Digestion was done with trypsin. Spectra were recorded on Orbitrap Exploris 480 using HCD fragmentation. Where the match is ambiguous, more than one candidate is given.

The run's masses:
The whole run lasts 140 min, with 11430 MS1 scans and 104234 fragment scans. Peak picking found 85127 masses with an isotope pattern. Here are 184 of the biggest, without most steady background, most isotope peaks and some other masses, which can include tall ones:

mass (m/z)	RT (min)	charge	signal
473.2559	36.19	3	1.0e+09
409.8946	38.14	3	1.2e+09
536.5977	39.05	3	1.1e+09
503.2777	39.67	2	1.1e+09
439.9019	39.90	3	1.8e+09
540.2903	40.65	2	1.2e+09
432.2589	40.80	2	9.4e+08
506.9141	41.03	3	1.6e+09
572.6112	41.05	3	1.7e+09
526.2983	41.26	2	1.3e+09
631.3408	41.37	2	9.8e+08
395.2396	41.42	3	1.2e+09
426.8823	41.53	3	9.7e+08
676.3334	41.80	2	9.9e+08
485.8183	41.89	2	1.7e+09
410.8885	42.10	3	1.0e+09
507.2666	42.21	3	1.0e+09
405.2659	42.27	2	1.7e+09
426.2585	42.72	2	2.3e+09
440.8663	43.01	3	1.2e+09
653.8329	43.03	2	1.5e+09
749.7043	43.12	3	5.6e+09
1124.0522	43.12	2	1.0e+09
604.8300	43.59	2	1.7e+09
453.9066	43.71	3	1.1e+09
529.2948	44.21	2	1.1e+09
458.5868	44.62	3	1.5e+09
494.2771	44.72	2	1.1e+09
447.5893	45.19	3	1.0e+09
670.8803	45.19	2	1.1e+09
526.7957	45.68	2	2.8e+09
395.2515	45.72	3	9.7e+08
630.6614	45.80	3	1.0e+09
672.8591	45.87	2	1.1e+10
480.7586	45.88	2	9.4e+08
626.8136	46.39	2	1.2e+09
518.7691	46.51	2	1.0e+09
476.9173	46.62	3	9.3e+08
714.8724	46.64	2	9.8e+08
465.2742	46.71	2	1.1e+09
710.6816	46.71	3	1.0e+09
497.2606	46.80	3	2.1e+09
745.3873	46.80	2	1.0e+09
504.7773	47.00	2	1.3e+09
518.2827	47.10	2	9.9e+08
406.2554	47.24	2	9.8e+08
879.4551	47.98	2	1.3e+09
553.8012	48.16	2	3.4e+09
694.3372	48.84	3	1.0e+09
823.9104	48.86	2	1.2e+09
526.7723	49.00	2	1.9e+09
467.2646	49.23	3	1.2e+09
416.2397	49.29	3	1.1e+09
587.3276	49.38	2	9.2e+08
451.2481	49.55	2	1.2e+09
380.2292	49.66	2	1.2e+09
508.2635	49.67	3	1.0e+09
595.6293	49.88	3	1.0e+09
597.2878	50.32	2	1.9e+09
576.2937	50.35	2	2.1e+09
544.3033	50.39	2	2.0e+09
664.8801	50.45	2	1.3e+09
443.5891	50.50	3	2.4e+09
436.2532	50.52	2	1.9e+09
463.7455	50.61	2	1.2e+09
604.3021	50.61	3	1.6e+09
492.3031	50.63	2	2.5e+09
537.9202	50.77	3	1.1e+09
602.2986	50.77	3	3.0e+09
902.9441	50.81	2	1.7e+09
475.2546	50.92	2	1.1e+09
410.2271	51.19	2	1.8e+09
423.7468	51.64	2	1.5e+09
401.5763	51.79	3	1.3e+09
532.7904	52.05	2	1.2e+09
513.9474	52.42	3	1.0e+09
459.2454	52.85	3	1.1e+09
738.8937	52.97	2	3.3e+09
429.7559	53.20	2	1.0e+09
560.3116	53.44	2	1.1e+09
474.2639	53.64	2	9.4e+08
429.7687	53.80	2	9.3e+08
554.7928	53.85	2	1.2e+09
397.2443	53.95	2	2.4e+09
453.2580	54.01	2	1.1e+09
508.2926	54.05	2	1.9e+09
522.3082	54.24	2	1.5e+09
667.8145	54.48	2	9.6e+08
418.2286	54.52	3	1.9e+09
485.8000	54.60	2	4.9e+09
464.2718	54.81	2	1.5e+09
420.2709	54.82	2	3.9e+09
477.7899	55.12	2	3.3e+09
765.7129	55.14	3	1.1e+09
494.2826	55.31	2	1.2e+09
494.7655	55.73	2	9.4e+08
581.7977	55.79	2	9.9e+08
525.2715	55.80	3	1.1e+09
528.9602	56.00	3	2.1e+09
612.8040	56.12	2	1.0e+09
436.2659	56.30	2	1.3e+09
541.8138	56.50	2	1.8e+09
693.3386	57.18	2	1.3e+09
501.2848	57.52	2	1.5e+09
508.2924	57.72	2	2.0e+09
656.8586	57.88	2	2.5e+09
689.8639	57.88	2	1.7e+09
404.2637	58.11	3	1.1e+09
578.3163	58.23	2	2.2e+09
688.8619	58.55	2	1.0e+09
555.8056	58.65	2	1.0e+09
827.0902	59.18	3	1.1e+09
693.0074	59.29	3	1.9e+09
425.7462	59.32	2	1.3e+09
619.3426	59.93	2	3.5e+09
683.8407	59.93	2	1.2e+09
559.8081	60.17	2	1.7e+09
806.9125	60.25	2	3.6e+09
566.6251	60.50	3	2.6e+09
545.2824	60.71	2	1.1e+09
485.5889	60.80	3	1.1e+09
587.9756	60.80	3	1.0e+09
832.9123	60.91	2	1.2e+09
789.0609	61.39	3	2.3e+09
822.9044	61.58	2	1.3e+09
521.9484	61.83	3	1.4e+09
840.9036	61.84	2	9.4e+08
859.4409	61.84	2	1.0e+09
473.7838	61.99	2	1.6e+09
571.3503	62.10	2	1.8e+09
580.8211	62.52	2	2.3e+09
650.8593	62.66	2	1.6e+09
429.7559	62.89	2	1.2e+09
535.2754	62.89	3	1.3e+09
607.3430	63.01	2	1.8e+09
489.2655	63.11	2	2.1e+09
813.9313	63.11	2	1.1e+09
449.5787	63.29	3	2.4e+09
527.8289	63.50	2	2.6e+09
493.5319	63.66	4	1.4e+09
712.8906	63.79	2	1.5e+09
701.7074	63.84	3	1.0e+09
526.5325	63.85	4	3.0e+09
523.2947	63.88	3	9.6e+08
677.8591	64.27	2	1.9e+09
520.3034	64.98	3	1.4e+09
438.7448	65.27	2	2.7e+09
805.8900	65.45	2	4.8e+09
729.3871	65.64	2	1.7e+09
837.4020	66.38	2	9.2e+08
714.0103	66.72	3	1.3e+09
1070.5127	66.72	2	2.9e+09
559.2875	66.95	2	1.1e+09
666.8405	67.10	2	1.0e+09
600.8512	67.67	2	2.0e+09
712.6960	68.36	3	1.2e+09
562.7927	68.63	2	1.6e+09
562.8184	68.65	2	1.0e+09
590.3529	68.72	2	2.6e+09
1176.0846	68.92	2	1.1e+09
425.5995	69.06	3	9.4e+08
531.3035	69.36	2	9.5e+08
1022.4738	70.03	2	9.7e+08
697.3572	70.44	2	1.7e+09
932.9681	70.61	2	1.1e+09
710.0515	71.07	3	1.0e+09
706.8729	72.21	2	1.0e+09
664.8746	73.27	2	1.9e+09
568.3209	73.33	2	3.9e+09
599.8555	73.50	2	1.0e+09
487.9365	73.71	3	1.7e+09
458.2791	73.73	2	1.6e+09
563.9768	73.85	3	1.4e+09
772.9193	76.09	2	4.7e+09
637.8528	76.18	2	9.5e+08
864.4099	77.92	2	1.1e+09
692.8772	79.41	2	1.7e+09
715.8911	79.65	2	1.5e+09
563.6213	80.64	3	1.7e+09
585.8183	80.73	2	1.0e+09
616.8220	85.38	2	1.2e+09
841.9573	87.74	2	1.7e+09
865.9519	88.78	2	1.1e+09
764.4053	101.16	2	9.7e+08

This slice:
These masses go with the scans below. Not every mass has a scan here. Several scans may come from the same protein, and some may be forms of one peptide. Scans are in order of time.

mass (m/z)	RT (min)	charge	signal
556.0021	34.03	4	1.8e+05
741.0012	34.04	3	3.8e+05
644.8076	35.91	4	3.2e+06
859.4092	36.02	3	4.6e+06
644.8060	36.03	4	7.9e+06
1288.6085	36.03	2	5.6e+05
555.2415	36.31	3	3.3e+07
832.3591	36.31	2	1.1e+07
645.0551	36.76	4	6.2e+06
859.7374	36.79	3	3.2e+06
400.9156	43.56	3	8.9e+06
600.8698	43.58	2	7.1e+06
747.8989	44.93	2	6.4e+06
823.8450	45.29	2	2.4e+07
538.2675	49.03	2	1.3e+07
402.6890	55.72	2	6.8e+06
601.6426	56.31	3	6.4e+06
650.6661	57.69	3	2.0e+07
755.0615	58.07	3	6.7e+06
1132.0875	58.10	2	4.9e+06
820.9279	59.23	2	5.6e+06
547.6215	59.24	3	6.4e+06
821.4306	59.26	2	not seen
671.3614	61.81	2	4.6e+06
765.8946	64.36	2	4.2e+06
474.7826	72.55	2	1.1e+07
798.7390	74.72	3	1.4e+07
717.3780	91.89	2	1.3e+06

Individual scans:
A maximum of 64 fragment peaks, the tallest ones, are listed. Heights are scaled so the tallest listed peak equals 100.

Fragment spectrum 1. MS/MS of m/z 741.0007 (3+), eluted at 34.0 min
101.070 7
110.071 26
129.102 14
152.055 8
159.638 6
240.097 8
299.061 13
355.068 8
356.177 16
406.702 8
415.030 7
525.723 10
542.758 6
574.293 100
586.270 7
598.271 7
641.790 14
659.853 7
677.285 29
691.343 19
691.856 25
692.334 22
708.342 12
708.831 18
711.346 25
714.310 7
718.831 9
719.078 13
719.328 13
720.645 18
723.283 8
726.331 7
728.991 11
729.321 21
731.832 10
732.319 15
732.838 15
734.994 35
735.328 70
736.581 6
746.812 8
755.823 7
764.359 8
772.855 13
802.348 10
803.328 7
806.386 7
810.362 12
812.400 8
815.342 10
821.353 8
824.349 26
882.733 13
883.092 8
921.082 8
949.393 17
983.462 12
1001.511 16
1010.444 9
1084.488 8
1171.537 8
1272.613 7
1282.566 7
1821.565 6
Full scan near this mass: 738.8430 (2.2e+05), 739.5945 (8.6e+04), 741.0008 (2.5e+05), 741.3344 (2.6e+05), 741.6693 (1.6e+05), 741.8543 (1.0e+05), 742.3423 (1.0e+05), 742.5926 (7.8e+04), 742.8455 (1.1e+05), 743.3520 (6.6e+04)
Match: REEFN(deam)GSQTSTGNTHPSNTR
How sure: high, 90%
Protein: TonB dependent receptor (BILFYP9_04037, A0A6N2X0C8, Bacteroides intestinalis)
Fragment annotation:
574.293  y5
711.346  y6
356.177  y6^2
812.400  y7
406.702  y7^2
983.462  y9
542.758  y10^2
1171.537  y11
586.270  y11^2
772.855  y15^2
677.285  b5
821.353  b7
949.393  b8
525.723  b9^2
755.823  b14^2
824.349  b15^2
803.328  b7-H2O
746.812  b14-H2O^2
815.342  b15-H2O^2
734.994  p-H2O^3
735.328  p-NH3^3
101.070  Q immonium
110.071  H immonium

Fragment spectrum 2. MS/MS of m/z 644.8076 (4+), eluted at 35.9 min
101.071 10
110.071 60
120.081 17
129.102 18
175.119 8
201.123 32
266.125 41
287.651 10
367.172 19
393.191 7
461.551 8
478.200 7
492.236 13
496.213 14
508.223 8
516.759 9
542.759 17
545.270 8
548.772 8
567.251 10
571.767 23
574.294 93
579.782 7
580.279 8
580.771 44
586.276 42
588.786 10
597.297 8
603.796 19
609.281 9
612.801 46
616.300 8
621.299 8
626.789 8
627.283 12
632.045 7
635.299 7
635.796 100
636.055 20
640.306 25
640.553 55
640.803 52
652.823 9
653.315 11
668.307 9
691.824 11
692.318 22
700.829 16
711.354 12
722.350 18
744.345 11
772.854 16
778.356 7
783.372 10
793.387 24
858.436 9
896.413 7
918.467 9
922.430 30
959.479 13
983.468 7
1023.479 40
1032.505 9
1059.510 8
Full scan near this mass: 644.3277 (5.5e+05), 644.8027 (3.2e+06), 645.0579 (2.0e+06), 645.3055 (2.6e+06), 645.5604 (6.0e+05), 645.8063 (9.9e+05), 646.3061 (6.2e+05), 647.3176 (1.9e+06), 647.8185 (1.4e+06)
Relative to scan 1, this peptide measures about 355.22 Da heavier. Shared peaks include that scan's y5, y6, y9, y10^2, y11^2 and y15^2. Moved by the same mass: scan 1's b5 to 1032.505 (b8 here).
Match: DIKREEFNGSQTSTGNTHPSNTR
How sure: very high, 99%
Protein: TonB dependent receptor (BILFYP9_04037, A0A6N2X0C8, Bacteroides intestinalis)
Fragment annotation:
175.119  y1
574.294  y5
287.651  y5^2
711.354  y6
983.468  y9
492.236  y9^2
542.759  y10^2
586.276  y11^2
700.829  y13^2
744.345  y14^2
772.854  y15^2
783.372  y21^3
918.467  b7
1032.505  b8
516.759  b8^2
545.270  b9^2
588.786  b10^2
668.307  b18^3
691.824  y13-H2O^2
692.318  y13-NH3^2
579.782  b10-H2O^2
201.123  a2
640.306  p-H2O^4
640.553  p-NH3^4
101.071  Q immonium
110.071  H immonium
120.081  F immonium
580.279  b10-H2O^2 isotope
640.803  p-NH3^4 isotope
Probably co-isolated: AGHTEATIDM(ox)AR/2 at m/z 644.80, with b3 266.125, b4 367.172, y3 393.191, b5 496.213, b6 567.251, y5 621.299, y6 722.350, y7 793.387, b9 896.413, y8 922.430, y9 1023.479

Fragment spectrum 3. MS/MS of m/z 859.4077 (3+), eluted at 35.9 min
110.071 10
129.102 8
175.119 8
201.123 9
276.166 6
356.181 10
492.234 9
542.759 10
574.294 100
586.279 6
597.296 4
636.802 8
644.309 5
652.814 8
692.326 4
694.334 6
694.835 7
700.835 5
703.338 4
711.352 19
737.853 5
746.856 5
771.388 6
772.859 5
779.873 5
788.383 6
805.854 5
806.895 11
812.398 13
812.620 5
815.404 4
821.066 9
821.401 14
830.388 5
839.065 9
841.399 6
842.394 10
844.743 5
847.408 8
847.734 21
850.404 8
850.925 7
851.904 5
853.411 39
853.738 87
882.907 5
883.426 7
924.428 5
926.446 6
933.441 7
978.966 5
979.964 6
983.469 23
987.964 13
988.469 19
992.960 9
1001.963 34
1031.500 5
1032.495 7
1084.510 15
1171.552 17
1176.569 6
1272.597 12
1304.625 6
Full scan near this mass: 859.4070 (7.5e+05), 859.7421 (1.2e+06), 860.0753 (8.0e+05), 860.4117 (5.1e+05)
The same neutral mass as scan 2, at another charge and at about the same time. Recurring here: scan 2's y5, y6, y9, y9^2, y10^2, y11^2, y13^2 and y15^2.
Match: DIKREEFNGSQTSTGNTHPSNTR
How sure: very high, 99%
Protein: TonB dependent receptor (BILFYP9_04037, A0A6N2X0C8, Bacteroides intestinalis)
Fragment annotation:
175.119  y1
276.166  y2
574.294  y5
711.352  y6
356.181  y6^2
812.398  y7
926.446  y8
983.469  y9
492.234  y9^2
1084.510  y10
542.759  y10^2
1171.552  y11
586.279  y11^2
1272.597  y12
636.802  y12^2
700.835  y13^2
772.859  y15^2
821.066  y22^3
771.388  b6
1032.495  b8
1176.569  b10
1304.625  b11
652.814  b11^2
703.338  b12^2
746.856  b13^2
882.907  b16^2
933.441  b17^2
1001.963  b18^2
694.334  y6-NH3
692.326  y13-NH3^2
644.309  b11-NH3^2
694.835  b12-NH3^2
737.853  b13-H2O^2
788.383  b14-H2O^2
924.428  b17-H2O^2
992.960  b18-H2O^2
201.123  a2
853.411  p-H2O^3
853.738  p-NH3^3
110.071  H immonium
821.401  y22^3 isotope

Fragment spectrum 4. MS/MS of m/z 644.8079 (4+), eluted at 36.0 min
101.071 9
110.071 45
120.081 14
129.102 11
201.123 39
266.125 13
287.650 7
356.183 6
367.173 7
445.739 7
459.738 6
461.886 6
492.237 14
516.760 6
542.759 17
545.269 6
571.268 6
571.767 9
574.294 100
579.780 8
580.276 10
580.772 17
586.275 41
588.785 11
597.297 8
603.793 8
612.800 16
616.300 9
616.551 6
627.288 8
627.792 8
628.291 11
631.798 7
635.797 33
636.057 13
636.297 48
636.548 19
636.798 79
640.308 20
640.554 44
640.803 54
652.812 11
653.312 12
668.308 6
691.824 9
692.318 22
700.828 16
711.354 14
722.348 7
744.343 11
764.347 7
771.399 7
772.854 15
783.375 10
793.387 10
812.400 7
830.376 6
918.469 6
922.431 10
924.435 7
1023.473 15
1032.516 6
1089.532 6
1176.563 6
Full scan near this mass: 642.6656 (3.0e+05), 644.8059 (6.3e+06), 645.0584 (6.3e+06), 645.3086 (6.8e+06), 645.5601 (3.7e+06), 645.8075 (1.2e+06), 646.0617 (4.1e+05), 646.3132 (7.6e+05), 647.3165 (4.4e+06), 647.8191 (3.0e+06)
The same precursor as scan 2 and at about the same time. Shared peaks include scan 2's y6, y9^2, y10^2, y11^2, y13^2, y14^2, y15^2 and y21^3.
Match: DIKREEFNGSQTSTGNTHPSNTR
How sure: very high, 99%
Protein: TonB dependent receptor (BILFYP9_04037, A0A6N2X0C8, Bacteroides intestinalis)
Fragment annotation:
574.294  y5
287.650  y5^2
711.354  y6
356.183  y6^2
812.400  y7
492.237  y9^2
542.759  y10^2
586.275  y11^2
636.798  y12^2
700.828  y13^2
744.343  y14^2
772.854  y15^2
783.375  y21^3
771.399  b6
918.469  b7
459.738  b7^2
1032.516  b8
516.760  b8^2
1089.532  b9
545.269  b9^2
1176.563  b10
588.785  b10^2
652.812  b11^2
668.308  b18^3
627.792  y12-H2O^2
628.291  y12-NH3^2
691.824  y13-H2O^2
692.318  y13-NH3^2
764.347  y15-NH3^2
579.780  b10-H2O^2
580.276  b10-NH3^2
924.435  b17-H2O^2
201.123  a2
640.308  p-H2O^4
640.554  p-NH3^4
101.071  Q immonium
110.071  H immonium
120.081  F immonium
640.803  p-NH3^4 isotope
653.312  b11^2 isotope
Probably co-isolated: AGHTEATIDM(ox)AR/2 at m/z 644.80, with b3 266.125, b4 367.173, y6 722.348, y7 793.387, y8 922.431, y9 1023.473

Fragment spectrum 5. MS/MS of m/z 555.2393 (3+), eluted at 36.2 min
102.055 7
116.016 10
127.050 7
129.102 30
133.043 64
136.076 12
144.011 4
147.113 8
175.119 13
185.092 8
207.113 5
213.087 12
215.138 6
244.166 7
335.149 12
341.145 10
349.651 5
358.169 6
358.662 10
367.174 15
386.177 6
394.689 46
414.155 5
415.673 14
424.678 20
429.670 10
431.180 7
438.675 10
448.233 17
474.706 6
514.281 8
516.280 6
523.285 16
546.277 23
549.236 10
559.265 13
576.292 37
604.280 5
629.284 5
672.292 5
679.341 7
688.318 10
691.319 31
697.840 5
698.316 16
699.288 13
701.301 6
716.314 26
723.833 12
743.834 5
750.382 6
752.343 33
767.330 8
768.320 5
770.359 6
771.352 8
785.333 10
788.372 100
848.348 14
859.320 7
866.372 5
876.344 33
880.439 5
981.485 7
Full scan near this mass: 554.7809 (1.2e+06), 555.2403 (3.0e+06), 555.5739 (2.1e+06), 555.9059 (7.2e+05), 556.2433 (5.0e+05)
Match: C(cam)GGRPTSC(cam)PDQLC(cam)R
How sure: very high, 99%
Protein: ribonucleoside-diphosphate reductase (DWX27_00590, A0A3E4IKU5, Bacteroides intestinalis)
Fragment annotation:
175.119  y1
335.149  y2
448.233  y3
576.292  y4
691.319  y5
788.372  y6
394.689  y6^2
474.706  y7^2
723.833  y12^2
752.343  y13^2
431.180  b4
629.284  b6
716.314  b7
358.662  b7^2
876.344  b8
438.675  b8^2
559.265  y4-NH3
770.359  y6-H2O
771.352  y6-NH3
386.177  y6-NH3^2
743.834  y13-NH3^2
414.155  b4-NH3
699.288  b7-NH3
349.651  b7-H2O^2
859.320  b8-NH3
429.670  b8-H2O^2
133.043  a1
688.318  a7
848.348  a8
549.236  p-H2O^3
185.092  int(PD-CO)
213.087  int(PD)
341.145  int(PDQ)
Probably co-isolated: KGGSVSYAM(ox)GNDGYNK/3 at m/z 555.25, with y1 147.113, b6 516.280, b7 679.341, b8 750.382, y7 767.330

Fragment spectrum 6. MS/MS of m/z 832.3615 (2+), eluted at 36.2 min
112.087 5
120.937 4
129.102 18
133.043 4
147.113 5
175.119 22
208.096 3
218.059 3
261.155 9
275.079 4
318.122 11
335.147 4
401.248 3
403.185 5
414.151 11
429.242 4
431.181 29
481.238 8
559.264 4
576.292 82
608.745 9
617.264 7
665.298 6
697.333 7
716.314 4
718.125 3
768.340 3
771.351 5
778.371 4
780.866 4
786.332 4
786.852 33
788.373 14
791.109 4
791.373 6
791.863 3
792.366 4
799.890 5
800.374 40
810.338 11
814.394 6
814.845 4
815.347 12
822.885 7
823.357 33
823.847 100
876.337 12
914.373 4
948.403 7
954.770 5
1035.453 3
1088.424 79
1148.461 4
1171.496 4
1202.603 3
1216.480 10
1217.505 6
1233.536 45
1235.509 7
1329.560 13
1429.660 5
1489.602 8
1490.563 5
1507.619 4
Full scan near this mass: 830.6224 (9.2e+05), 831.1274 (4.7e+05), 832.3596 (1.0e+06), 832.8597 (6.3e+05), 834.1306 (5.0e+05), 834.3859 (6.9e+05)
The same neutral mass as scan 5, at another charge and at about the same time. The peaks in common include scan 5's b4, b7, b8, y1, y2, y4 and y6.
Match: C(cam)GGRPTSC(cam)PDQLC(cam)R
How sure: very high, 99%
Protein: ribonucleoside-diphosphate reductase (DWX27_00590, A0A3E4IKU5, Bacteroides intestinalis)
Fragment annotation:
175.119  y1
335.147  y2
576.292  y4
788.373  y6
948.403  y7
1233.536  y10
617.264  y10^2
218.059  b2
275.079  b3
431.181  b4
716.314  b7
876.337  b8
1088.424  b10
1216.480  b11
608.745  b11^2
1329.560  b12
1489.602  b13
318.122  y2-NH3
559.264  y4-NH3
771.351  y6-NH3
414.151  b4-NH3
133.043  a1
403.185  a4
823.357  p-H2O^2
823.847  p-NH3^2
112.087  R-NH3 immonium

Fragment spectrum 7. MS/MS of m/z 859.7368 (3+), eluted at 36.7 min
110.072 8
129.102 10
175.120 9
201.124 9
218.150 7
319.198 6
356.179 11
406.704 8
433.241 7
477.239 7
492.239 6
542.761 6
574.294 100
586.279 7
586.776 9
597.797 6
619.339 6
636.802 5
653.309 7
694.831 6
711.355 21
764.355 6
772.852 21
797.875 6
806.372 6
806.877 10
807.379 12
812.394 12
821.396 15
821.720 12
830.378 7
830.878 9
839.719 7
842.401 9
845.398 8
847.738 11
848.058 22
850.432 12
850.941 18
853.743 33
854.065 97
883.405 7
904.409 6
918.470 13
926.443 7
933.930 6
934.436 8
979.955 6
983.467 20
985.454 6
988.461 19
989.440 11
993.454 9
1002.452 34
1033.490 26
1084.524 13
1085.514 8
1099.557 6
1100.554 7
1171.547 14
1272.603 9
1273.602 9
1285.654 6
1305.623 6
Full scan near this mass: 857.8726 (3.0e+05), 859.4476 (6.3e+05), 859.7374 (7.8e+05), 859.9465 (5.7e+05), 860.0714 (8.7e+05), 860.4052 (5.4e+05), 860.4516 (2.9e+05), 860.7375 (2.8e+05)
Compared with scan 4, this peptide measures about 0.99 Da heavier. Shared peaks include that scan's y6, y6^2, y7, y9^2, y10^2, y11^2, y12^2 and y15^2. Moved by the same mass, divided by the ion's charge: scan 4's b8 to 1033.490, b11^2 to 653.309.
Match: DIKREEFN(deam)GSQTSTGNTHPSNTR
How sure: very high, 99%
Protein: TonB dependent receptor (BILFYP9_04037, A0A6N2X0C8, Bacteroides intestinalis)
Fragment annotation:
175.120  y1
477.239  y4
574.294  y5
711.355  y6
356.179  y6^2
812.394  y7
406.704  y7^2
926.443  y8
983.467  y9
492.239  y9^2
1084.524  y10
542.761  y10^2
1171.547  y11
586.279  y11^2
1272.603  y12
636.802  y12^2
772.852  y15^2
830.378  y16^2
821.396  y22^3
918.470  b7
1033.490  b8
1305.623  b11
653.309  b11^2
797.875  b14^2
883.405  b16^2
933.930  b17^2
1002.452  b18^2
764.355  y15-NH3^2
694.831  b12-H2O^2
993.454  b18-H2O^2
1085.514  b20-H2O^2
201.124  a2
853.743  p-H2O^3
854.065  p-NH3^3
110.072  H immonium
586.776  y11^2 isotope
830.878  y16^2 isotope
934.436  b17^2 isotope
1273.602  y12 isotope

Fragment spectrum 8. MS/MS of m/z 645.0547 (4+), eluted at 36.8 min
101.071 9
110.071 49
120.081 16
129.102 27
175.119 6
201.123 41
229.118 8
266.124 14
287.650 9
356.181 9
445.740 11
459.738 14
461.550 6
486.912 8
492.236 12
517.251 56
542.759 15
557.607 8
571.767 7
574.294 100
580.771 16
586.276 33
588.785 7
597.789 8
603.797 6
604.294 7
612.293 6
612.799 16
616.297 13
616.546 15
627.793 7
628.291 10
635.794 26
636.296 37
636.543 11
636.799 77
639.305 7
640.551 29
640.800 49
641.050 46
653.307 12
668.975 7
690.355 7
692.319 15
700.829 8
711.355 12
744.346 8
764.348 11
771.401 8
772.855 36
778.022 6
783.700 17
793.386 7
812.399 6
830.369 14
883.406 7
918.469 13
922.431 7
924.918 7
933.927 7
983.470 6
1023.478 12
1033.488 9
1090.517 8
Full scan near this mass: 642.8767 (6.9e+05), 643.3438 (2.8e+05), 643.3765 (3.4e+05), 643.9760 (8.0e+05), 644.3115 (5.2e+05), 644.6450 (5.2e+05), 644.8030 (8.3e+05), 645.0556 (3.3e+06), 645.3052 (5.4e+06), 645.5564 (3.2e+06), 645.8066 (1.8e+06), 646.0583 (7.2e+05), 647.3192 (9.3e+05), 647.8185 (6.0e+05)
The same neutral mass as scan 7, in a different charge state and at about the same time. Shared peaks include that scan's y7, y9, y9^2, y10^2, y11^2, y12^2, y15^2 and y16^2.
Match: DIKREEFN(deam)GSQTSTGNTHPSNTR
How sure: very high, 99%
Protein: TonB dependent receptor (BILFYP9_04037, A0A6N2X0C8, Bacteroides intestinalis)
Fragment annotation:
175.119  y1
574.294  y5
287.650  y5^2
711.355  y6
356.181  y6^2
812.399  y7
983.470  y9
492.236  y9^2
542.759  y10^2
586.276  y11^2
636.799  y12^2
700.829  y13^2
744.346  y14^2
772.855  y15^2
830.369  y16^2
783.700  y21^3
616.297  y22^4
229.118  b2
771.401  b6
918.469  b7
459.738  b7^2
1033.488  b8
517.251  b8^2
1090.517  b9
653.307  b11^2
883.406  b16^2
933.927  b17^2
627.793  y12-H2O^2
628.291  y12-NH3^2
692.319  y13-NH3^2
764.348  y15-NH3^2
580.771  b10-NH3^2
924.918  b17-H2O^2
201.123  a2
640.551  p-H2O^4
640.800  p-NH3^4
101.071  Q immonium
110.071  H immonium
120.081  F immonium
616.546  y22^4 isotope
641.050  p-NH3^4 isotope

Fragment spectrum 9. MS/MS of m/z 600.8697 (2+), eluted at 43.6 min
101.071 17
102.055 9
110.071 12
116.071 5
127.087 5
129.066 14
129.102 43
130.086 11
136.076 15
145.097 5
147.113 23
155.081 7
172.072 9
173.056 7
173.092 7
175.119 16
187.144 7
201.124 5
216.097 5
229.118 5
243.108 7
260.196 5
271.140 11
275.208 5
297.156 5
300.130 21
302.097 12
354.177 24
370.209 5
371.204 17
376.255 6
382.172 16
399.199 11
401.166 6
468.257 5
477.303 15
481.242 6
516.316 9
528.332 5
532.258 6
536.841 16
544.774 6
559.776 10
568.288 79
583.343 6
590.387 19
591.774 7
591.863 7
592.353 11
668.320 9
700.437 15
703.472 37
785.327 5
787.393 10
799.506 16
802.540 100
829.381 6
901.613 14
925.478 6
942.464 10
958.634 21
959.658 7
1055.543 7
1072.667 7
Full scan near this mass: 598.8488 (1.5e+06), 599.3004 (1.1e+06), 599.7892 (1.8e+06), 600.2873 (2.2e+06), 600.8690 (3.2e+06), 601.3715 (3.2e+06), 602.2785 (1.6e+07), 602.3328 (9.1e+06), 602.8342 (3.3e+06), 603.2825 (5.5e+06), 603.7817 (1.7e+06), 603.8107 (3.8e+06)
Match: GANGVVIITTKK
How sure: high, 95%
Protein: TonB dependent receptor (BILFYP9_04037, A0A6N2X0C8, Bacteroides intestinalis)
Fragment annotation:
147.113  y1
275.208  y2
376.255  y3
477.303  y4
590.387  y5
703.472  y6
802.540  y7
901.613  y8
958.634  y9
1072.667  y10
536.841  y10^2
129.066  b2
243.108  b3
300.130  b4
399.199  b5
129.102  y1-H2O
130.086  y1-NH3
528.332  y10-NH3^2
382.172  b5-NH3
481.242  b6-NH3
101.071  a2
371.204  a5
591.863  p-H2O^2
592.353  p-NH3^2
172.072  int(NG)
271.140  int(NGV)
370.209  int(NGVV)

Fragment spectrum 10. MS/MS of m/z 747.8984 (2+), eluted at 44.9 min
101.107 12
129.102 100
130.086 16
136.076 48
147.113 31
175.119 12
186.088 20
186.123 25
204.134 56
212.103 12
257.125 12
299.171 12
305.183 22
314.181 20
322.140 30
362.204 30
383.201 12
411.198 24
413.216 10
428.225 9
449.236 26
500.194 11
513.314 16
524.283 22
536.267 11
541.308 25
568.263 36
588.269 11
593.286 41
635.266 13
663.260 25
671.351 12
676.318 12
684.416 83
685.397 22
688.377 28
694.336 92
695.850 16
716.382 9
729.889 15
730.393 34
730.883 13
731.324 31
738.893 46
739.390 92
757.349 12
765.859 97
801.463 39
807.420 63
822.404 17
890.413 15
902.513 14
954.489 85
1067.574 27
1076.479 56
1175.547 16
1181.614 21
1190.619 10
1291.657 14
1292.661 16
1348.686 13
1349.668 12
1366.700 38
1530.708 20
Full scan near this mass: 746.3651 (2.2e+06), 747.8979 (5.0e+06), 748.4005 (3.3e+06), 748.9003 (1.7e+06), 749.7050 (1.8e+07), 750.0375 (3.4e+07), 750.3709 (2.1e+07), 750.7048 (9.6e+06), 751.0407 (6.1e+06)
Match: KGQNLFITGSSGTGK
How sure: very high, 98%
Protein: ATP-binding protein (DWX27_24255, A0A414ZSP6, Bacteroides intestinalis)
Fragment annotation:
147.113  y1
204.134  y2
305.183  y3
362.204  y4
449.236  y5
536.267  y6
593.286  y7
694.336  y8
807.420  y9
954.489  y10
1067.574  y11
1181.614  y12
1366.700  y14
186.123  b2
314.181  b3
428.225  b4
541.308  b5
688.377  b6
801.463  b7
902.513  b8
1190.619  b12
1291.657  b13
1348.686  b14
129.102  y1-H2O
130.086  y1-NH3
676.318  y8-H2O
1349.668  y14-NH3
411.198  b4-NH3
524.283  b5-NH3
671.351  b6-NH3
101.107  a1
513.314  a5
738.893  p-H2O^2
739.390  p-NH3^2
186.088  int(GQ)
413.216  int(GQNL)
1292.661  b13 isotope
Probably co-isolated: TGYVGETNDFTHR/2 at m/z 748.84, with y1 175.119, b3 322.140, y7 890.413, y9 1076.479, y10 1175.547

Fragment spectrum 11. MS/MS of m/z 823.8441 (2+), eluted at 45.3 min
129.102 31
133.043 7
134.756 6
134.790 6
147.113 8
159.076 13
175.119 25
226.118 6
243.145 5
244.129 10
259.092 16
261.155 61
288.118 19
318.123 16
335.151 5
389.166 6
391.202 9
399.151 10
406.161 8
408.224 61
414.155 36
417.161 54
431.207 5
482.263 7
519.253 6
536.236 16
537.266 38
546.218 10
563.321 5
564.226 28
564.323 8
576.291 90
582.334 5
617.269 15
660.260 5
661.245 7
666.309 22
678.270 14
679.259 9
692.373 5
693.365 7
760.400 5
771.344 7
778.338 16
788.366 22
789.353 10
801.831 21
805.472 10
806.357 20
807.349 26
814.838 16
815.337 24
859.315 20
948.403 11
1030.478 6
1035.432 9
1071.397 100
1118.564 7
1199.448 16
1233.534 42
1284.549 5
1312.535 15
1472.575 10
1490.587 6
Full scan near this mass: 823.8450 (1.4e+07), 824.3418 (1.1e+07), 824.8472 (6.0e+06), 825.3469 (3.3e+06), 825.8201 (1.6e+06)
Relative to scan 5, the neutral mass is about 17.02 Da lighter. The peaks in common include scan 5's y1, y2, y4 and y6. Moved by the same mass: scan 5's b4 to 414.155, b8 to 859.315.
Match: C(pyrocam)GGRPTSC(cam)PDQLC(cam)R
How sure: moderate, 70%
Protein: ribonucleoside-diphosphate reductase (DWX27_00590, A0A3E4IKU5, Bacteroides intestinalis), if the peptide is right
Fragment annotation:
175.119  y1
335.151  y2
576.291  y4
788.366  y6
948.403  y7
1035.432  y8
1233.534  y10
617.269  y10^2
414.155  b4
859.315  b8
1071.397  b10
1199.448  b11
1312.535  b12
1472.575  b13
318.123  y2-NH3
431.207  y3-NH3
771.344  y6-NH3
1284.549  a12
814.838  p-H2O^2
815.337  p-NH3^2
133.043  C(cam) immonium

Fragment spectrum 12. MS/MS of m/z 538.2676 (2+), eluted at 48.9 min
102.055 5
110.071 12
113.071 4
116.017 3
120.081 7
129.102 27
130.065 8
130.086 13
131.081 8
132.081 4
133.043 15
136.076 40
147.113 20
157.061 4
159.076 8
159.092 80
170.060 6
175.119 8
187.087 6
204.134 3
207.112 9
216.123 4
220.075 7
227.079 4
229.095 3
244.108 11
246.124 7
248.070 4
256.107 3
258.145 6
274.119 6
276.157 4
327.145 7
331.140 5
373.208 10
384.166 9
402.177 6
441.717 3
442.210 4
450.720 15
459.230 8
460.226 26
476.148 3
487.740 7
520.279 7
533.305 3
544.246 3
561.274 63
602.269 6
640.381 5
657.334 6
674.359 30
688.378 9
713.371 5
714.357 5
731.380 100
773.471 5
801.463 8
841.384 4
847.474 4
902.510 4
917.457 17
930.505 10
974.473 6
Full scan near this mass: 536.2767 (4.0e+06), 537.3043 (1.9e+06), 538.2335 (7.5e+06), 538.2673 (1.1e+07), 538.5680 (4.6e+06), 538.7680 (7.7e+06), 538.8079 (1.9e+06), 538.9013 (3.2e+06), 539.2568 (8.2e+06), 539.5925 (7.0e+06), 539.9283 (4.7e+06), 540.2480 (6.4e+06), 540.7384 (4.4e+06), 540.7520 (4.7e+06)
Match: ASWGLTGNNR
How sure: very high, 99%
Protein: TonB dependent receptor (BILFYP9_04037, A0A6N2X0C8, Bacteroides intestinalis)
Fragment annotation:
175.119  y1
460.226  y4
561.274  y5
674.359  y6
731.380  y7
917.457  y8
459.230  y8^2
159.076  b2
402.177  b4
544.246  y5-NH3
657.334  y6-NH3
713.371  y7-H2O
714.357  y7-NH3
450.720  y8-NH3^2
327.145  b3-H2O
384.166  b4-H2O
131.081  a2
229.095  int(NN)
244.108  int(WG)
246.124  int(SW-CO)
256.107  int(SW-H2O)
274.119  int(SW)
331.140  int(SWG)
159.092  W immonium

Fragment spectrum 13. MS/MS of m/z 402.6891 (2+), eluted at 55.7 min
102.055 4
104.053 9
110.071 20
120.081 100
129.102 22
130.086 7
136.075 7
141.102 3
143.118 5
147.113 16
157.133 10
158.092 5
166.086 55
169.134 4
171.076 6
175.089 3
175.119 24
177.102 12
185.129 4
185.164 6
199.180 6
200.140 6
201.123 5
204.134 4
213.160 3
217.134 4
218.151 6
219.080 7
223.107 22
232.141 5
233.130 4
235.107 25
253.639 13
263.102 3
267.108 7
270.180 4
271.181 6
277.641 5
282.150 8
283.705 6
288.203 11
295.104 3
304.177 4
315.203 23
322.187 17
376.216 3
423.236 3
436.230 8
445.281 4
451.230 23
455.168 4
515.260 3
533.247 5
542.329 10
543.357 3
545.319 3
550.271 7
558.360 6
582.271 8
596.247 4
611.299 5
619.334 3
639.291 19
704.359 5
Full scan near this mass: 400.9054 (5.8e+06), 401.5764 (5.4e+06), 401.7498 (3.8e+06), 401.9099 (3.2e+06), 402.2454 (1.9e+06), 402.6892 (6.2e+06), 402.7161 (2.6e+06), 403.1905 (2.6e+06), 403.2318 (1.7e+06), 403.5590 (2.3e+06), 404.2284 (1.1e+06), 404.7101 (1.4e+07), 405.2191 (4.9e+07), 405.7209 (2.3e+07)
Match: ALHEMGF
How sure: very high, 98%
Protein: ribonucleoside-diphosphate reductase (DWX27_00590, A0A3E4IKU5, Bacteroides intestinalis)
Fragment annotation:
166.086  y1
223.107  y2
185.129  b2
322.187  b3
451.230  b4
582.271  b5
639.291  b6
304.177  b3-H2O
157.133  a2
423.236  a4
611.299  a6
267.108  int(HE)
455.168  int(HEMG)
102.055  E immonium
104.053  M immonium
110.071  H immonium
120.081  F immonium

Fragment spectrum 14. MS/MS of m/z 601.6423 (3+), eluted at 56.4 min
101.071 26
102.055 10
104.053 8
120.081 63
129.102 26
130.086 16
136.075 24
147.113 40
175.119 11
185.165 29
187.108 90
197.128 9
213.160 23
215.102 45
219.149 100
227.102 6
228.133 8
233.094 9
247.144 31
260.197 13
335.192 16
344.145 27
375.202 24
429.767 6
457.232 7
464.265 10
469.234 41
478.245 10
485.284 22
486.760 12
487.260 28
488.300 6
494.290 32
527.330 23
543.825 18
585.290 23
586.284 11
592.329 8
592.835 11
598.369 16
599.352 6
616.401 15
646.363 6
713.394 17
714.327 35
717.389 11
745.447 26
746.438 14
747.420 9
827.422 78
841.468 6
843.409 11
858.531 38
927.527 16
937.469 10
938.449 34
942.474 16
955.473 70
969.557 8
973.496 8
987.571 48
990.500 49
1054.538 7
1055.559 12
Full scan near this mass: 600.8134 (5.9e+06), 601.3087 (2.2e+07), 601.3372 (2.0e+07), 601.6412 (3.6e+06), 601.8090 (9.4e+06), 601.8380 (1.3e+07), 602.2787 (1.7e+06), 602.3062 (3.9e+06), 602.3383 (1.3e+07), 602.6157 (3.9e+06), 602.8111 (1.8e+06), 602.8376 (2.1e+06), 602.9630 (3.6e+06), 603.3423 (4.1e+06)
Match: METNNLTAPIAVEKDR as its M+1 isotope
How sure: low, 45%
Protein: ATP-binding protein (DWX27_24255, A0A414ZSP6, Bacteroides intestinalis), if the peptide is right
Fragment annotation:
175.119  y1
717.389  y6
927.527  y8
464.265  y8^2
827.422  y15-NH3^2
233.094  a2
102.055  E immonium
104.053  M immonium

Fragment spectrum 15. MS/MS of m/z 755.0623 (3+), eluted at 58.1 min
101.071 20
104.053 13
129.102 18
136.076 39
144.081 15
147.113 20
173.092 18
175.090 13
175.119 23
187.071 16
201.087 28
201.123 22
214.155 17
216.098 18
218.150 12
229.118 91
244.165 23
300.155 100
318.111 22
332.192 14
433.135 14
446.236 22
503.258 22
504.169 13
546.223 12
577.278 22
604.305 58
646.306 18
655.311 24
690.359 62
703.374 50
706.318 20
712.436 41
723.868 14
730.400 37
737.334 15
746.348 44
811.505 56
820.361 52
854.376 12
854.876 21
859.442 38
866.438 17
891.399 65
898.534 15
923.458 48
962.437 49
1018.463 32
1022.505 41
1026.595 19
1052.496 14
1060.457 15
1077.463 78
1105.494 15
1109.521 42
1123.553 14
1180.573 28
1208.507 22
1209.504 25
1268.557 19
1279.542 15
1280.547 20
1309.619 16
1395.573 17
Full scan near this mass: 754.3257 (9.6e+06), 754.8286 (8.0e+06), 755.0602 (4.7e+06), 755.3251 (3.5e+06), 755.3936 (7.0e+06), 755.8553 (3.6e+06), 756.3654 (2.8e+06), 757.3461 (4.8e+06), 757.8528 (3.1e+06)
Match: KGLISNVVSQQGEGYVTGNNAK
How sure: very high, 99%
Protein: LPS-assembly protein LptD central domain-containing protein (HMPREF2531_05129, A0A139KNS3, Bacteroides intestinalis)
Fragment annotation:
147.113  y1
218.150  y2
332.192  y3
446.236  y4
503.258  y5
604.305  y6
703.374  y7
866.438  y8
923.458  y9
1052.496  y10
1109.521  y11
712.436  b7
811.505  b8
898.534  b9
1026.595  b10
129.102  y1-H2O
201.123  y2-NH3
101.071  Q immonium
136.076  Y immonium

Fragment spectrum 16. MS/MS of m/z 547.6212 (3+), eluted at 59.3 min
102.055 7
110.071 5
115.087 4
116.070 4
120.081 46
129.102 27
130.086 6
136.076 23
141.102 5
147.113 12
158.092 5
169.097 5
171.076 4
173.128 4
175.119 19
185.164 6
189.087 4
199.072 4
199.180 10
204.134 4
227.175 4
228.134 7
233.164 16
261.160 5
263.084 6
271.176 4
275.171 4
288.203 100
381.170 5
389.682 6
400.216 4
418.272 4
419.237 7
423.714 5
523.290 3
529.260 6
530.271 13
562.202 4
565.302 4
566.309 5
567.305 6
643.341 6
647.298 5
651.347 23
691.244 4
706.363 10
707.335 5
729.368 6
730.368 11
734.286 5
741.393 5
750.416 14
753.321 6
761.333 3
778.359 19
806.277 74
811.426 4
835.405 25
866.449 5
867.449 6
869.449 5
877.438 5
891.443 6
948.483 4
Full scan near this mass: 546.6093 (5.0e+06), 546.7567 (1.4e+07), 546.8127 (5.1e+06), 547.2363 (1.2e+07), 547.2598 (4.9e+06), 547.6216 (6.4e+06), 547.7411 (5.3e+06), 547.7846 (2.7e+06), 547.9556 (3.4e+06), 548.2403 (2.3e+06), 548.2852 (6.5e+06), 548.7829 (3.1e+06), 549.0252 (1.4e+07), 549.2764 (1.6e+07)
Match: NNHNLNALVGATFQK
How sure: very high, 99%
Protein: TonB dependent receptor (BILFYP9_04037, A0A6N2X0C8, Bacteroides intestinalis)
Fragment annotation:
147.113  y1
275.171  y2
523.290  y4
651.347  y6
750.416  y7
778.359  b7
389.682  b7^2
891.443  b8
129.102  y1-H2O
130.086  y1-NH3
761.333  b7-NH3
381.170  b7-NH3^2
228.134  int(VGA)
110.071  H immonium
120.081  F immonium

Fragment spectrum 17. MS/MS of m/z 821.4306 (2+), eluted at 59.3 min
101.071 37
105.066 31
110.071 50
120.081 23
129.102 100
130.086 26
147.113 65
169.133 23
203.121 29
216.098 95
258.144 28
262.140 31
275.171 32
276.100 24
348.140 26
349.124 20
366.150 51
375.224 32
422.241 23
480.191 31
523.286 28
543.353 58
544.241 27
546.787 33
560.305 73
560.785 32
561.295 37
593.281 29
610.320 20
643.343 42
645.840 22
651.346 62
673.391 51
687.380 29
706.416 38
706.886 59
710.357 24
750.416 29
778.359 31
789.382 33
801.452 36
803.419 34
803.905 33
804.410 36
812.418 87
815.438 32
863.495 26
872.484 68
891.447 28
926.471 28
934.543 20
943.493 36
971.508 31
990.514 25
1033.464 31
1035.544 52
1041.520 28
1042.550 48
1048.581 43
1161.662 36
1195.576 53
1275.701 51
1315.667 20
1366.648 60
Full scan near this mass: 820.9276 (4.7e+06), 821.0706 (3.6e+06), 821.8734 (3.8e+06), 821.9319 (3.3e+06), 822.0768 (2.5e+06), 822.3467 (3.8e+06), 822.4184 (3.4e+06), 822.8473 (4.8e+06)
Match: NNHNLNALVGATFQK as its M+1 isotope
How sure: very high, 99%
Protein: TonB dependent receptor (BILFYP9_04037, A0A6N2X0C8, Bacteroides intestinalis)
Fragment annotation:
147.113  y1
275.171  y2
422.241  y3
523.286  y4
651.346  y6
750.416  y7
863.495  y8
934.543  y9
1048.581  y10
1161.662  y11
1275.701  y12
706.886  y13^2
366.150  b3
480.191  b4
593.281  b5
778.359  b7
891.447  b8
990.514  b9
610.320  b12^2
129.102  y1-H2O
130.086  y1-NH3
258.144  y2-NH3
348.140  b3-H2O
349.124  b3-NH3
812.418  p-NH3^2
101.071  Q immonium
110.071  H immonium
120.081  F immonium

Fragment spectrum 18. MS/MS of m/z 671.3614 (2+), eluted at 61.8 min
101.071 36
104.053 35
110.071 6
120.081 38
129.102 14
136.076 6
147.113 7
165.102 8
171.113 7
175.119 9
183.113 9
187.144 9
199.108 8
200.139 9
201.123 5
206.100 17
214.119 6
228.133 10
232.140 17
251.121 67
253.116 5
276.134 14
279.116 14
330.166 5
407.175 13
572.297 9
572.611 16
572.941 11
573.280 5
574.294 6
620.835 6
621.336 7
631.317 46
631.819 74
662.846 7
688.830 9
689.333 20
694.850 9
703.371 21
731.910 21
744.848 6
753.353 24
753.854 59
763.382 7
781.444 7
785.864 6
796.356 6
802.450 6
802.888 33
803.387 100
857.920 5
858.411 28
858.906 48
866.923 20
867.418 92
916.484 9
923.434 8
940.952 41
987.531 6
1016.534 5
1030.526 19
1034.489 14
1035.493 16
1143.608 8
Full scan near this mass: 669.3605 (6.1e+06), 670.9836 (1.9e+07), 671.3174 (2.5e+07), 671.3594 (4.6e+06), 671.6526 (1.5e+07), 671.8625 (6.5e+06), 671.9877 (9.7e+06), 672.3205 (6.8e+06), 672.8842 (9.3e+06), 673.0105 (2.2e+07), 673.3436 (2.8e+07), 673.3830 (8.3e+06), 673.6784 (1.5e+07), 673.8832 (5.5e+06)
Match: TPINNVAETLGGR
How sure: high, 90%
Protein: TonB dependent receptor (BILFYP9_04037, A0A6N2X0C8, Bacteroides intestinalis)
Fragment annotation:
175.119  y1
232.140  y2
703.371  y7
916.484  y9
1030.526  y10
1143.608  y11
620.835  y12^2
199.108  b2
621.336  b6-H2O
171.113  a2
662.846  p-NH3^2

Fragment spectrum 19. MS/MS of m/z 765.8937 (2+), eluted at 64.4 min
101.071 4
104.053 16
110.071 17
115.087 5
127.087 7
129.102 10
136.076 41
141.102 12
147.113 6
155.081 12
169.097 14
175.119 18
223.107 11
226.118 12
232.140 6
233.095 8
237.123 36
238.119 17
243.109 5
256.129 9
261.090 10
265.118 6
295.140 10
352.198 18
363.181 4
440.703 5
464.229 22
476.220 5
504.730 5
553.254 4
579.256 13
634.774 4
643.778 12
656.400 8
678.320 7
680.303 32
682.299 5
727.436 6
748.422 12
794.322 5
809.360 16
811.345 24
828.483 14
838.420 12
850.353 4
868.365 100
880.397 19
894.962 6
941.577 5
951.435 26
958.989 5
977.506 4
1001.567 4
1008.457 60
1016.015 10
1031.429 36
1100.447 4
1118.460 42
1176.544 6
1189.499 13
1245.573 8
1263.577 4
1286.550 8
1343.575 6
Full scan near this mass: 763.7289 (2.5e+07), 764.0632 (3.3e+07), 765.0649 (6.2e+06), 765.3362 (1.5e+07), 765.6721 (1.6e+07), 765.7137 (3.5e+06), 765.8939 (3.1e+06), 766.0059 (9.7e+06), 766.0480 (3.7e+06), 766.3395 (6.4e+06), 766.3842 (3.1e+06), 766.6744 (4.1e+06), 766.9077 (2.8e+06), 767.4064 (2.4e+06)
Match: METNNLTAPIAVEK
How sure: high, 90%
Protein: ATP-binding protein (DWX27_24255, A0A414ZSP6, Bacteroides intestinalis)
Fragment annotation:
147.113  y1
656.400  y6
727.436  y7
828.483  y8
941.577  y9
261.090  b2
129.102  y1-H2O
233.095  a2
104.053  M immonium
Probably co-isolated: TLHPDNMAAGPASYGMTDTMGR/3 at m/z 765.34, with y1 175.119, y2 232.140, b3 352.198, y3 363.181, y4 464.229, y5 579.256, b6 678.320, y6 680.303, b7 809.360, y7 811.345, y8 868.365, b8 880.397, b9 951.435, b10 1008.457, y9 1031.429, y10 1118.460, b12 1176.544, y11 1189.499, b13 1263.577, y12 1286.550, y13 1343.575

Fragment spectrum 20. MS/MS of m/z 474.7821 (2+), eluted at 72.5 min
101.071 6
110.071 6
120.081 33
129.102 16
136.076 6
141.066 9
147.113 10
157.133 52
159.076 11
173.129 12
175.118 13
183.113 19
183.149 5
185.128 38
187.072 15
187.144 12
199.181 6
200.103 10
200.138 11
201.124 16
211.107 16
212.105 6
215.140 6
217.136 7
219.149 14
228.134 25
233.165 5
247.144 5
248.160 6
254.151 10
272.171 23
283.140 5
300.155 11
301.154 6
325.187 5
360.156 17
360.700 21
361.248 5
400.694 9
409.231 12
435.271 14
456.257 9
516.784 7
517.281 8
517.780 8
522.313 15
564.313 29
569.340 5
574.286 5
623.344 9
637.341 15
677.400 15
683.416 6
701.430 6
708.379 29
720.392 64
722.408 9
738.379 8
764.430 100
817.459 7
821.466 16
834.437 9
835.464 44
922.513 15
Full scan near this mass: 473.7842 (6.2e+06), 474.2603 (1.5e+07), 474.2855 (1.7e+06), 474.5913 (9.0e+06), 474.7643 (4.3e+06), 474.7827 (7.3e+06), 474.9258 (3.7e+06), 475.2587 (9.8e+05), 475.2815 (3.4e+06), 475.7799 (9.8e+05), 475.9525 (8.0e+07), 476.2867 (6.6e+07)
Match: LASLEFIR
How sure: high, 90%
Protein: ATP-binding protein (DWX27_24255, A0A414ZSP6, Bacteroides intestinalis)
Fragment annotation:
175.118  y1
435.271  y3
564.313  y4
677.400  y5
764.430  y6
835.464  y7
185.128  b2
817.459  y7-H2O
409.231  y7-H2O^2
254.151  b3-H2O
157.133  a2
120.081  F immonium
Probably co-isolated: ADLAQTLADLHPR/3 at m/z 474.26, with b2 187.072, y2 272.171, b3 300.155, y4 522.313, y5 637.341, y6 708.379, y7 821.466, y8 922.513

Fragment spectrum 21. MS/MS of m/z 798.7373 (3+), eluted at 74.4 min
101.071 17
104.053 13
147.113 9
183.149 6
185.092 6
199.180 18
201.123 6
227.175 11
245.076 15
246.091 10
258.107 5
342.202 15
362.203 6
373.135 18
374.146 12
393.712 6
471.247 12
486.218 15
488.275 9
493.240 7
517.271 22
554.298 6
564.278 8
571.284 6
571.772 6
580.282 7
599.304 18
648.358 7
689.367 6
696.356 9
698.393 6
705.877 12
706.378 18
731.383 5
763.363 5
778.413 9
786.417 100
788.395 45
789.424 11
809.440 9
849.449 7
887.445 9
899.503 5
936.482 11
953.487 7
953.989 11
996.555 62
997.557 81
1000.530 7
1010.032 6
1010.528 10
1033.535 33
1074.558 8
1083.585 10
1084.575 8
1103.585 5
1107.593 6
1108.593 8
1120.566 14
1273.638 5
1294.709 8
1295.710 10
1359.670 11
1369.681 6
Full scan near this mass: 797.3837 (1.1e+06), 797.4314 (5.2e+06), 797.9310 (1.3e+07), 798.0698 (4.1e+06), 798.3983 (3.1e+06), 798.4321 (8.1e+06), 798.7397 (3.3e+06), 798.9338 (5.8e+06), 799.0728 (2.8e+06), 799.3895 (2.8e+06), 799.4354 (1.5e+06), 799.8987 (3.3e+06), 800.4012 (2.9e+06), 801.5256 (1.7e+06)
Match: not identified
Several fragments fit a peptide of similar m/z: MNQLSDRLNSLSPSATLAMSQK/3 at m/z 798.07, with y1 147.113, b2 246.091, y3 362.203, b3 374.146, y5 564.278, y7 778.413, y8 849.449, y9 936.482, y10 1033.535, y11 1120.566, b12 1359.670

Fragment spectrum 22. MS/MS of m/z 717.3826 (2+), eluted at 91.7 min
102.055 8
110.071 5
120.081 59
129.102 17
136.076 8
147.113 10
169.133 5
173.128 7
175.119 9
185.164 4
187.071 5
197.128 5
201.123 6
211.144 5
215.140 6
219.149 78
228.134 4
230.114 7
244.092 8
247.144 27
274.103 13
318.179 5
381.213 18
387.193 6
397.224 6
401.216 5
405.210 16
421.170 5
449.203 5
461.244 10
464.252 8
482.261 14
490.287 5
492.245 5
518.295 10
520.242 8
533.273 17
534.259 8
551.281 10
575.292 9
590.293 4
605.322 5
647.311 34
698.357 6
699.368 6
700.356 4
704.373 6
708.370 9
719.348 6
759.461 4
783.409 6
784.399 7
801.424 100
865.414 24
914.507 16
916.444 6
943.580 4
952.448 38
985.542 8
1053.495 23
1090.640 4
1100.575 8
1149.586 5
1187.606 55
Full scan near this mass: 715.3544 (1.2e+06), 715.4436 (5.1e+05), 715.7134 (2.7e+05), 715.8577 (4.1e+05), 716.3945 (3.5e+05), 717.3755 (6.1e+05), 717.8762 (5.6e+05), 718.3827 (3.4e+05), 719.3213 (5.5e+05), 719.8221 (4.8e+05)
Match: FVSDALPWLSNGK
How sure: high, 90%
Protein: TonB dependent receptor (BILFYP9_04037, A0A6N2X0C8, Bacteroides intestinalis)
Fragment annotation:
147.113  y1
318.179  y3
405.210  y4
518.295  y5
704.373  y6
801.424  y7
401.216  y7^2
914.507  y8
985.542  y9
1100.575  y10
1187.606  y11
247.144  b2
449.203  b4
520.242  b5
129.102  y1-H2O
387.193  y4-H2O
783.409  y7-H2O
784.399  y7-NH3
219.149  a2
492.245  a5
708.370  p-H2O^2
173.128  int(LS-CO)
187.071  int(DA)
201.123  int(LS)
211.144  int(LP)
274.103  int(SDA)
397.224  int(LPW)
120.081  F immonium

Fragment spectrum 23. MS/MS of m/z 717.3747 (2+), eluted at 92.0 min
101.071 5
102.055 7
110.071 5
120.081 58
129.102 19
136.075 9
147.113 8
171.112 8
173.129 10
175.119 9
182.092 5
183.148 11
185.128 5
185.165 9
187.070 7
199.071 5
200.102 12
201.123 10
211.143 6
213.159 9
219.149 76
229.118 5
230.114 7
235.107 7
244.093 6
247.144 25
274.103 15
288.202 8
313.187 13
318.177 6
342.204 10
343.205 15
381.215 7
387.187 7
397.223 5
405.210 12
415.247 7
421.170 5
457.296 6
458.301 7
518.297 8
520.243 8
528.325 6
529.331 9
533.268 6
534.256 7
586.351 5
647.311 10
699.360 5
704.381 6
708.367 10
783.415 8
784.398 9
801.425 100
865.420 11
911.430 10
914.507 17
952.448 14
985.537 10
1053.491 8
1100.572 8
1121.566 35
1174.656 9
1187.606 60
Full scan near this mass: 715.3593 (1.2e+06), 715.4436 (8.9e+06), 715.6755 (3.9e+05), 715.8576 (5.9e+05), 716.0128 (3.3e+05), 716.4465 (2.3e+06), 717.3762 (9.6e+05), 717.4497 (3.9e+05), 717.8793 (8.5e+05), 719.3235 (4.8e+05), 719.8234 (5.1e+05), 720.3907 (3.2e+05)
Same precursor as scan 22 and at about the same time. Shared peaks include scan 22's y4, y5, y6, y7, y8, y9, y10 and y11.
Match: FVSDALPWLSNGK
How sure: very high, 99%
Protein: TonB dependent receptor (BILFYP9_04037, A0A6N2X0C8, Bacteroides intestinalis)
Fragment annotation:
147.113  y1
318.177  y3
405.210  y4
518.297  y5
704.381  y6
801.425  y7
914.507  y8
985.537  y9
1100.572  y10
1187.606  y11
247.144  b2
520.243  b5
129.102  y1-H2O
783.415  y7-H2O
784.398  y7-NH3
219.149  a2
708.367  p-H2O^2
173.129  int(LS-CO)
183.148  int(LP-CO)
185.128  int(AL)
187.070  int(DA)
201.123  int(LS)
211.143  int(LP)
274.103  int(SDA)
387.187  int(SDAL)
397.223  int(LPW)
120.081  F immonium

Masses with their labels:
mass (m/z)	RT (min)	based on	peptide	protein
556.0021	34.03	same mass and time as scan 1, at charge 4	REEFN(deam)GSQTSTGNTHPSNTR	TonB dependent receptor (A0A6N2X0C8)
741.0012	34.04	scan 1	REEFN(deam)GSQTSTGNTHPSNTR	TonB dependent receptor (A0A6N2X0C8)
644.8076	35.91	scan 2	DIKREEFNGSQTSTGNTHPSNTR	TonB dependent receptor (A0A6N2X0C8)
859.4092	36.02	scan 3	DIKREEFNGSQTSTGNTHPSNTR	TonB dependent receptor (A0A6N2X0C8)
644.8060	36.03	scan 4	DIKREEFNGSQTSTGNTHPSNTR	TonB dependent receptor (A0A6N2X0C8)
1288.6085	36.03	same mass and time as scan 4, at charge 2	DIKREEFNGSQTSTGNTHPSNTR	TonB dependent receptor (A0A6N2X0C8)
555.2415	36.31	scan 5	C(cam)GGRPTSC(cam)PDQLC(cam)R	ribonucleoside-diphosphate reductase (A0A3E4IKU5)
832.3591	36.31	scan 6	C(cam)GGRPTSC(cam)PDQLC(cam)R	ribonucleoside-diphosphate reductase (A0A3E4IKU5)
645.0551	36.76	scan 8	DIKREEFN(deam)GSQTSTGNTHPSNTR	TonB dependent receptor (A0A6N2X0C8)
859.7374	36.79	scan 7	DIKREEFN(deam)GSQTSTGNTHPSNTR	TonB dependent receptor (A0A6N2X0C8)
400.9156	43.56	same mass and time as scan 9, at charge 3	GANGVVIITTKK	TonB dependent receptor (A0A6N2X0C8)
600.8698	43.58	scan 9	GANGVVIITTKK	TonB dependent receptor (A0A6N2X0C8)
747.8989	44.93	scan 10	KGQNLFITGSSGTGK	ATP-binding protein (A0A414ZSP6)
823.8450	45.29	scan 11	C(pyrocam)GGRPTSC(cam)PDQLC(cam)R (uncertain)	ribonucleoside-diphosphate reductase (A0A3E4IKU5), if the peptide is right
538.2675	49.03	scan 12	ASWGLTGNNR	TonB dependent receptor (A0A6N2X0C8)
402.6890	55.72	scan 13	ALHEMGF	ribonucleoside-diphosphate reductase (A0A3E4IKU5)
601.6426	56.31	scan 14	METNNLTAPIAVEKDR as its M+1 isotope (only a guess)	ATP-binding protein (A0A414ZSP6), if the peptide is right
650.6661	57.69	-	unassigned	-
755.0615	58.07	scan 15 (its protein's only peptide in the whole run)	KGLISNVVSQQGEGYVTGNNAK	LPS-assembly protein LptD central domain-containing protein (A0A139KNS3) (rests on one peptide)
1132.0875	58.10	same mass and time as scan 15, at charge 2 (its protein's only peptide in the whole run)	KGLISNVVSQQGEGYVTGNNAK	LPS-assembly protein LptD central domain-containing protein (A0A139KNS3) (rests on one peptide)
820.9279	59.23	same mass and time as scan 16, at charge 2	NNHNLNALVGATFQK	TonB dependent receptor (A0A6N2X0C8)
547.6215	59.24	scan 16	NNHNLNALVGATFQK	TonB dependent receptor (A0A6N2X0C8)
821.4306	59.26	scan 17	NNHNLNALVGATFQK as its M+1 isotope	TonB dependent receptor (A0A6N2X0C8)
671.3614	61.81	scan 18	TPINNVAETLGGR	TonB dependent receptor (A0A6N2X0C8)
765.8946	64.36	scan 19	METNNLTAPIAVEK	ATP-binding protein (A0A414ZSP6)
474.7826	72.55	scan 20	LASLEFIR	ATP-binding protein (A0A414ZSP6)
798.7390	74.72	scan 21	unassigned	-
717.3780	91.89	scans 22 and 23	FVSDALPWLSNGK	TonB dependent receptor (A0A6N2X0C8)

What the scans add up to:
- Scans 1, 2, 3, 4, 7, 8, 9, 12, 16, 17, 18, 22 and 23: 7 peptides of TonB dependent receptor (BILFYP9_04037, A0A6N2X0C8, Bacteroides intestinalis). These scans cover residues 136-148, 222-233, 477-499, 528-542, 635-647 and 650-659 of its 1059 residues.
- Scans 5, 6 and 13: 2 peptides of ribonucleoside-diphosphate reductase (DWX27_00590, A0A3E4IKU5, Bacteroides intestinalis). These scans cover residues 61-81 of its 81 residues. Scan 11 may belong here too.
- Scans 10, 19 and 20: 3 peptides of ATP-binding protein (DWX27_24255, A0A414ZSP6, Bacteroides intestinalis). These scans cover residues 1-14 and 104-126 of its 260 residues. Scan 14 may belong here too.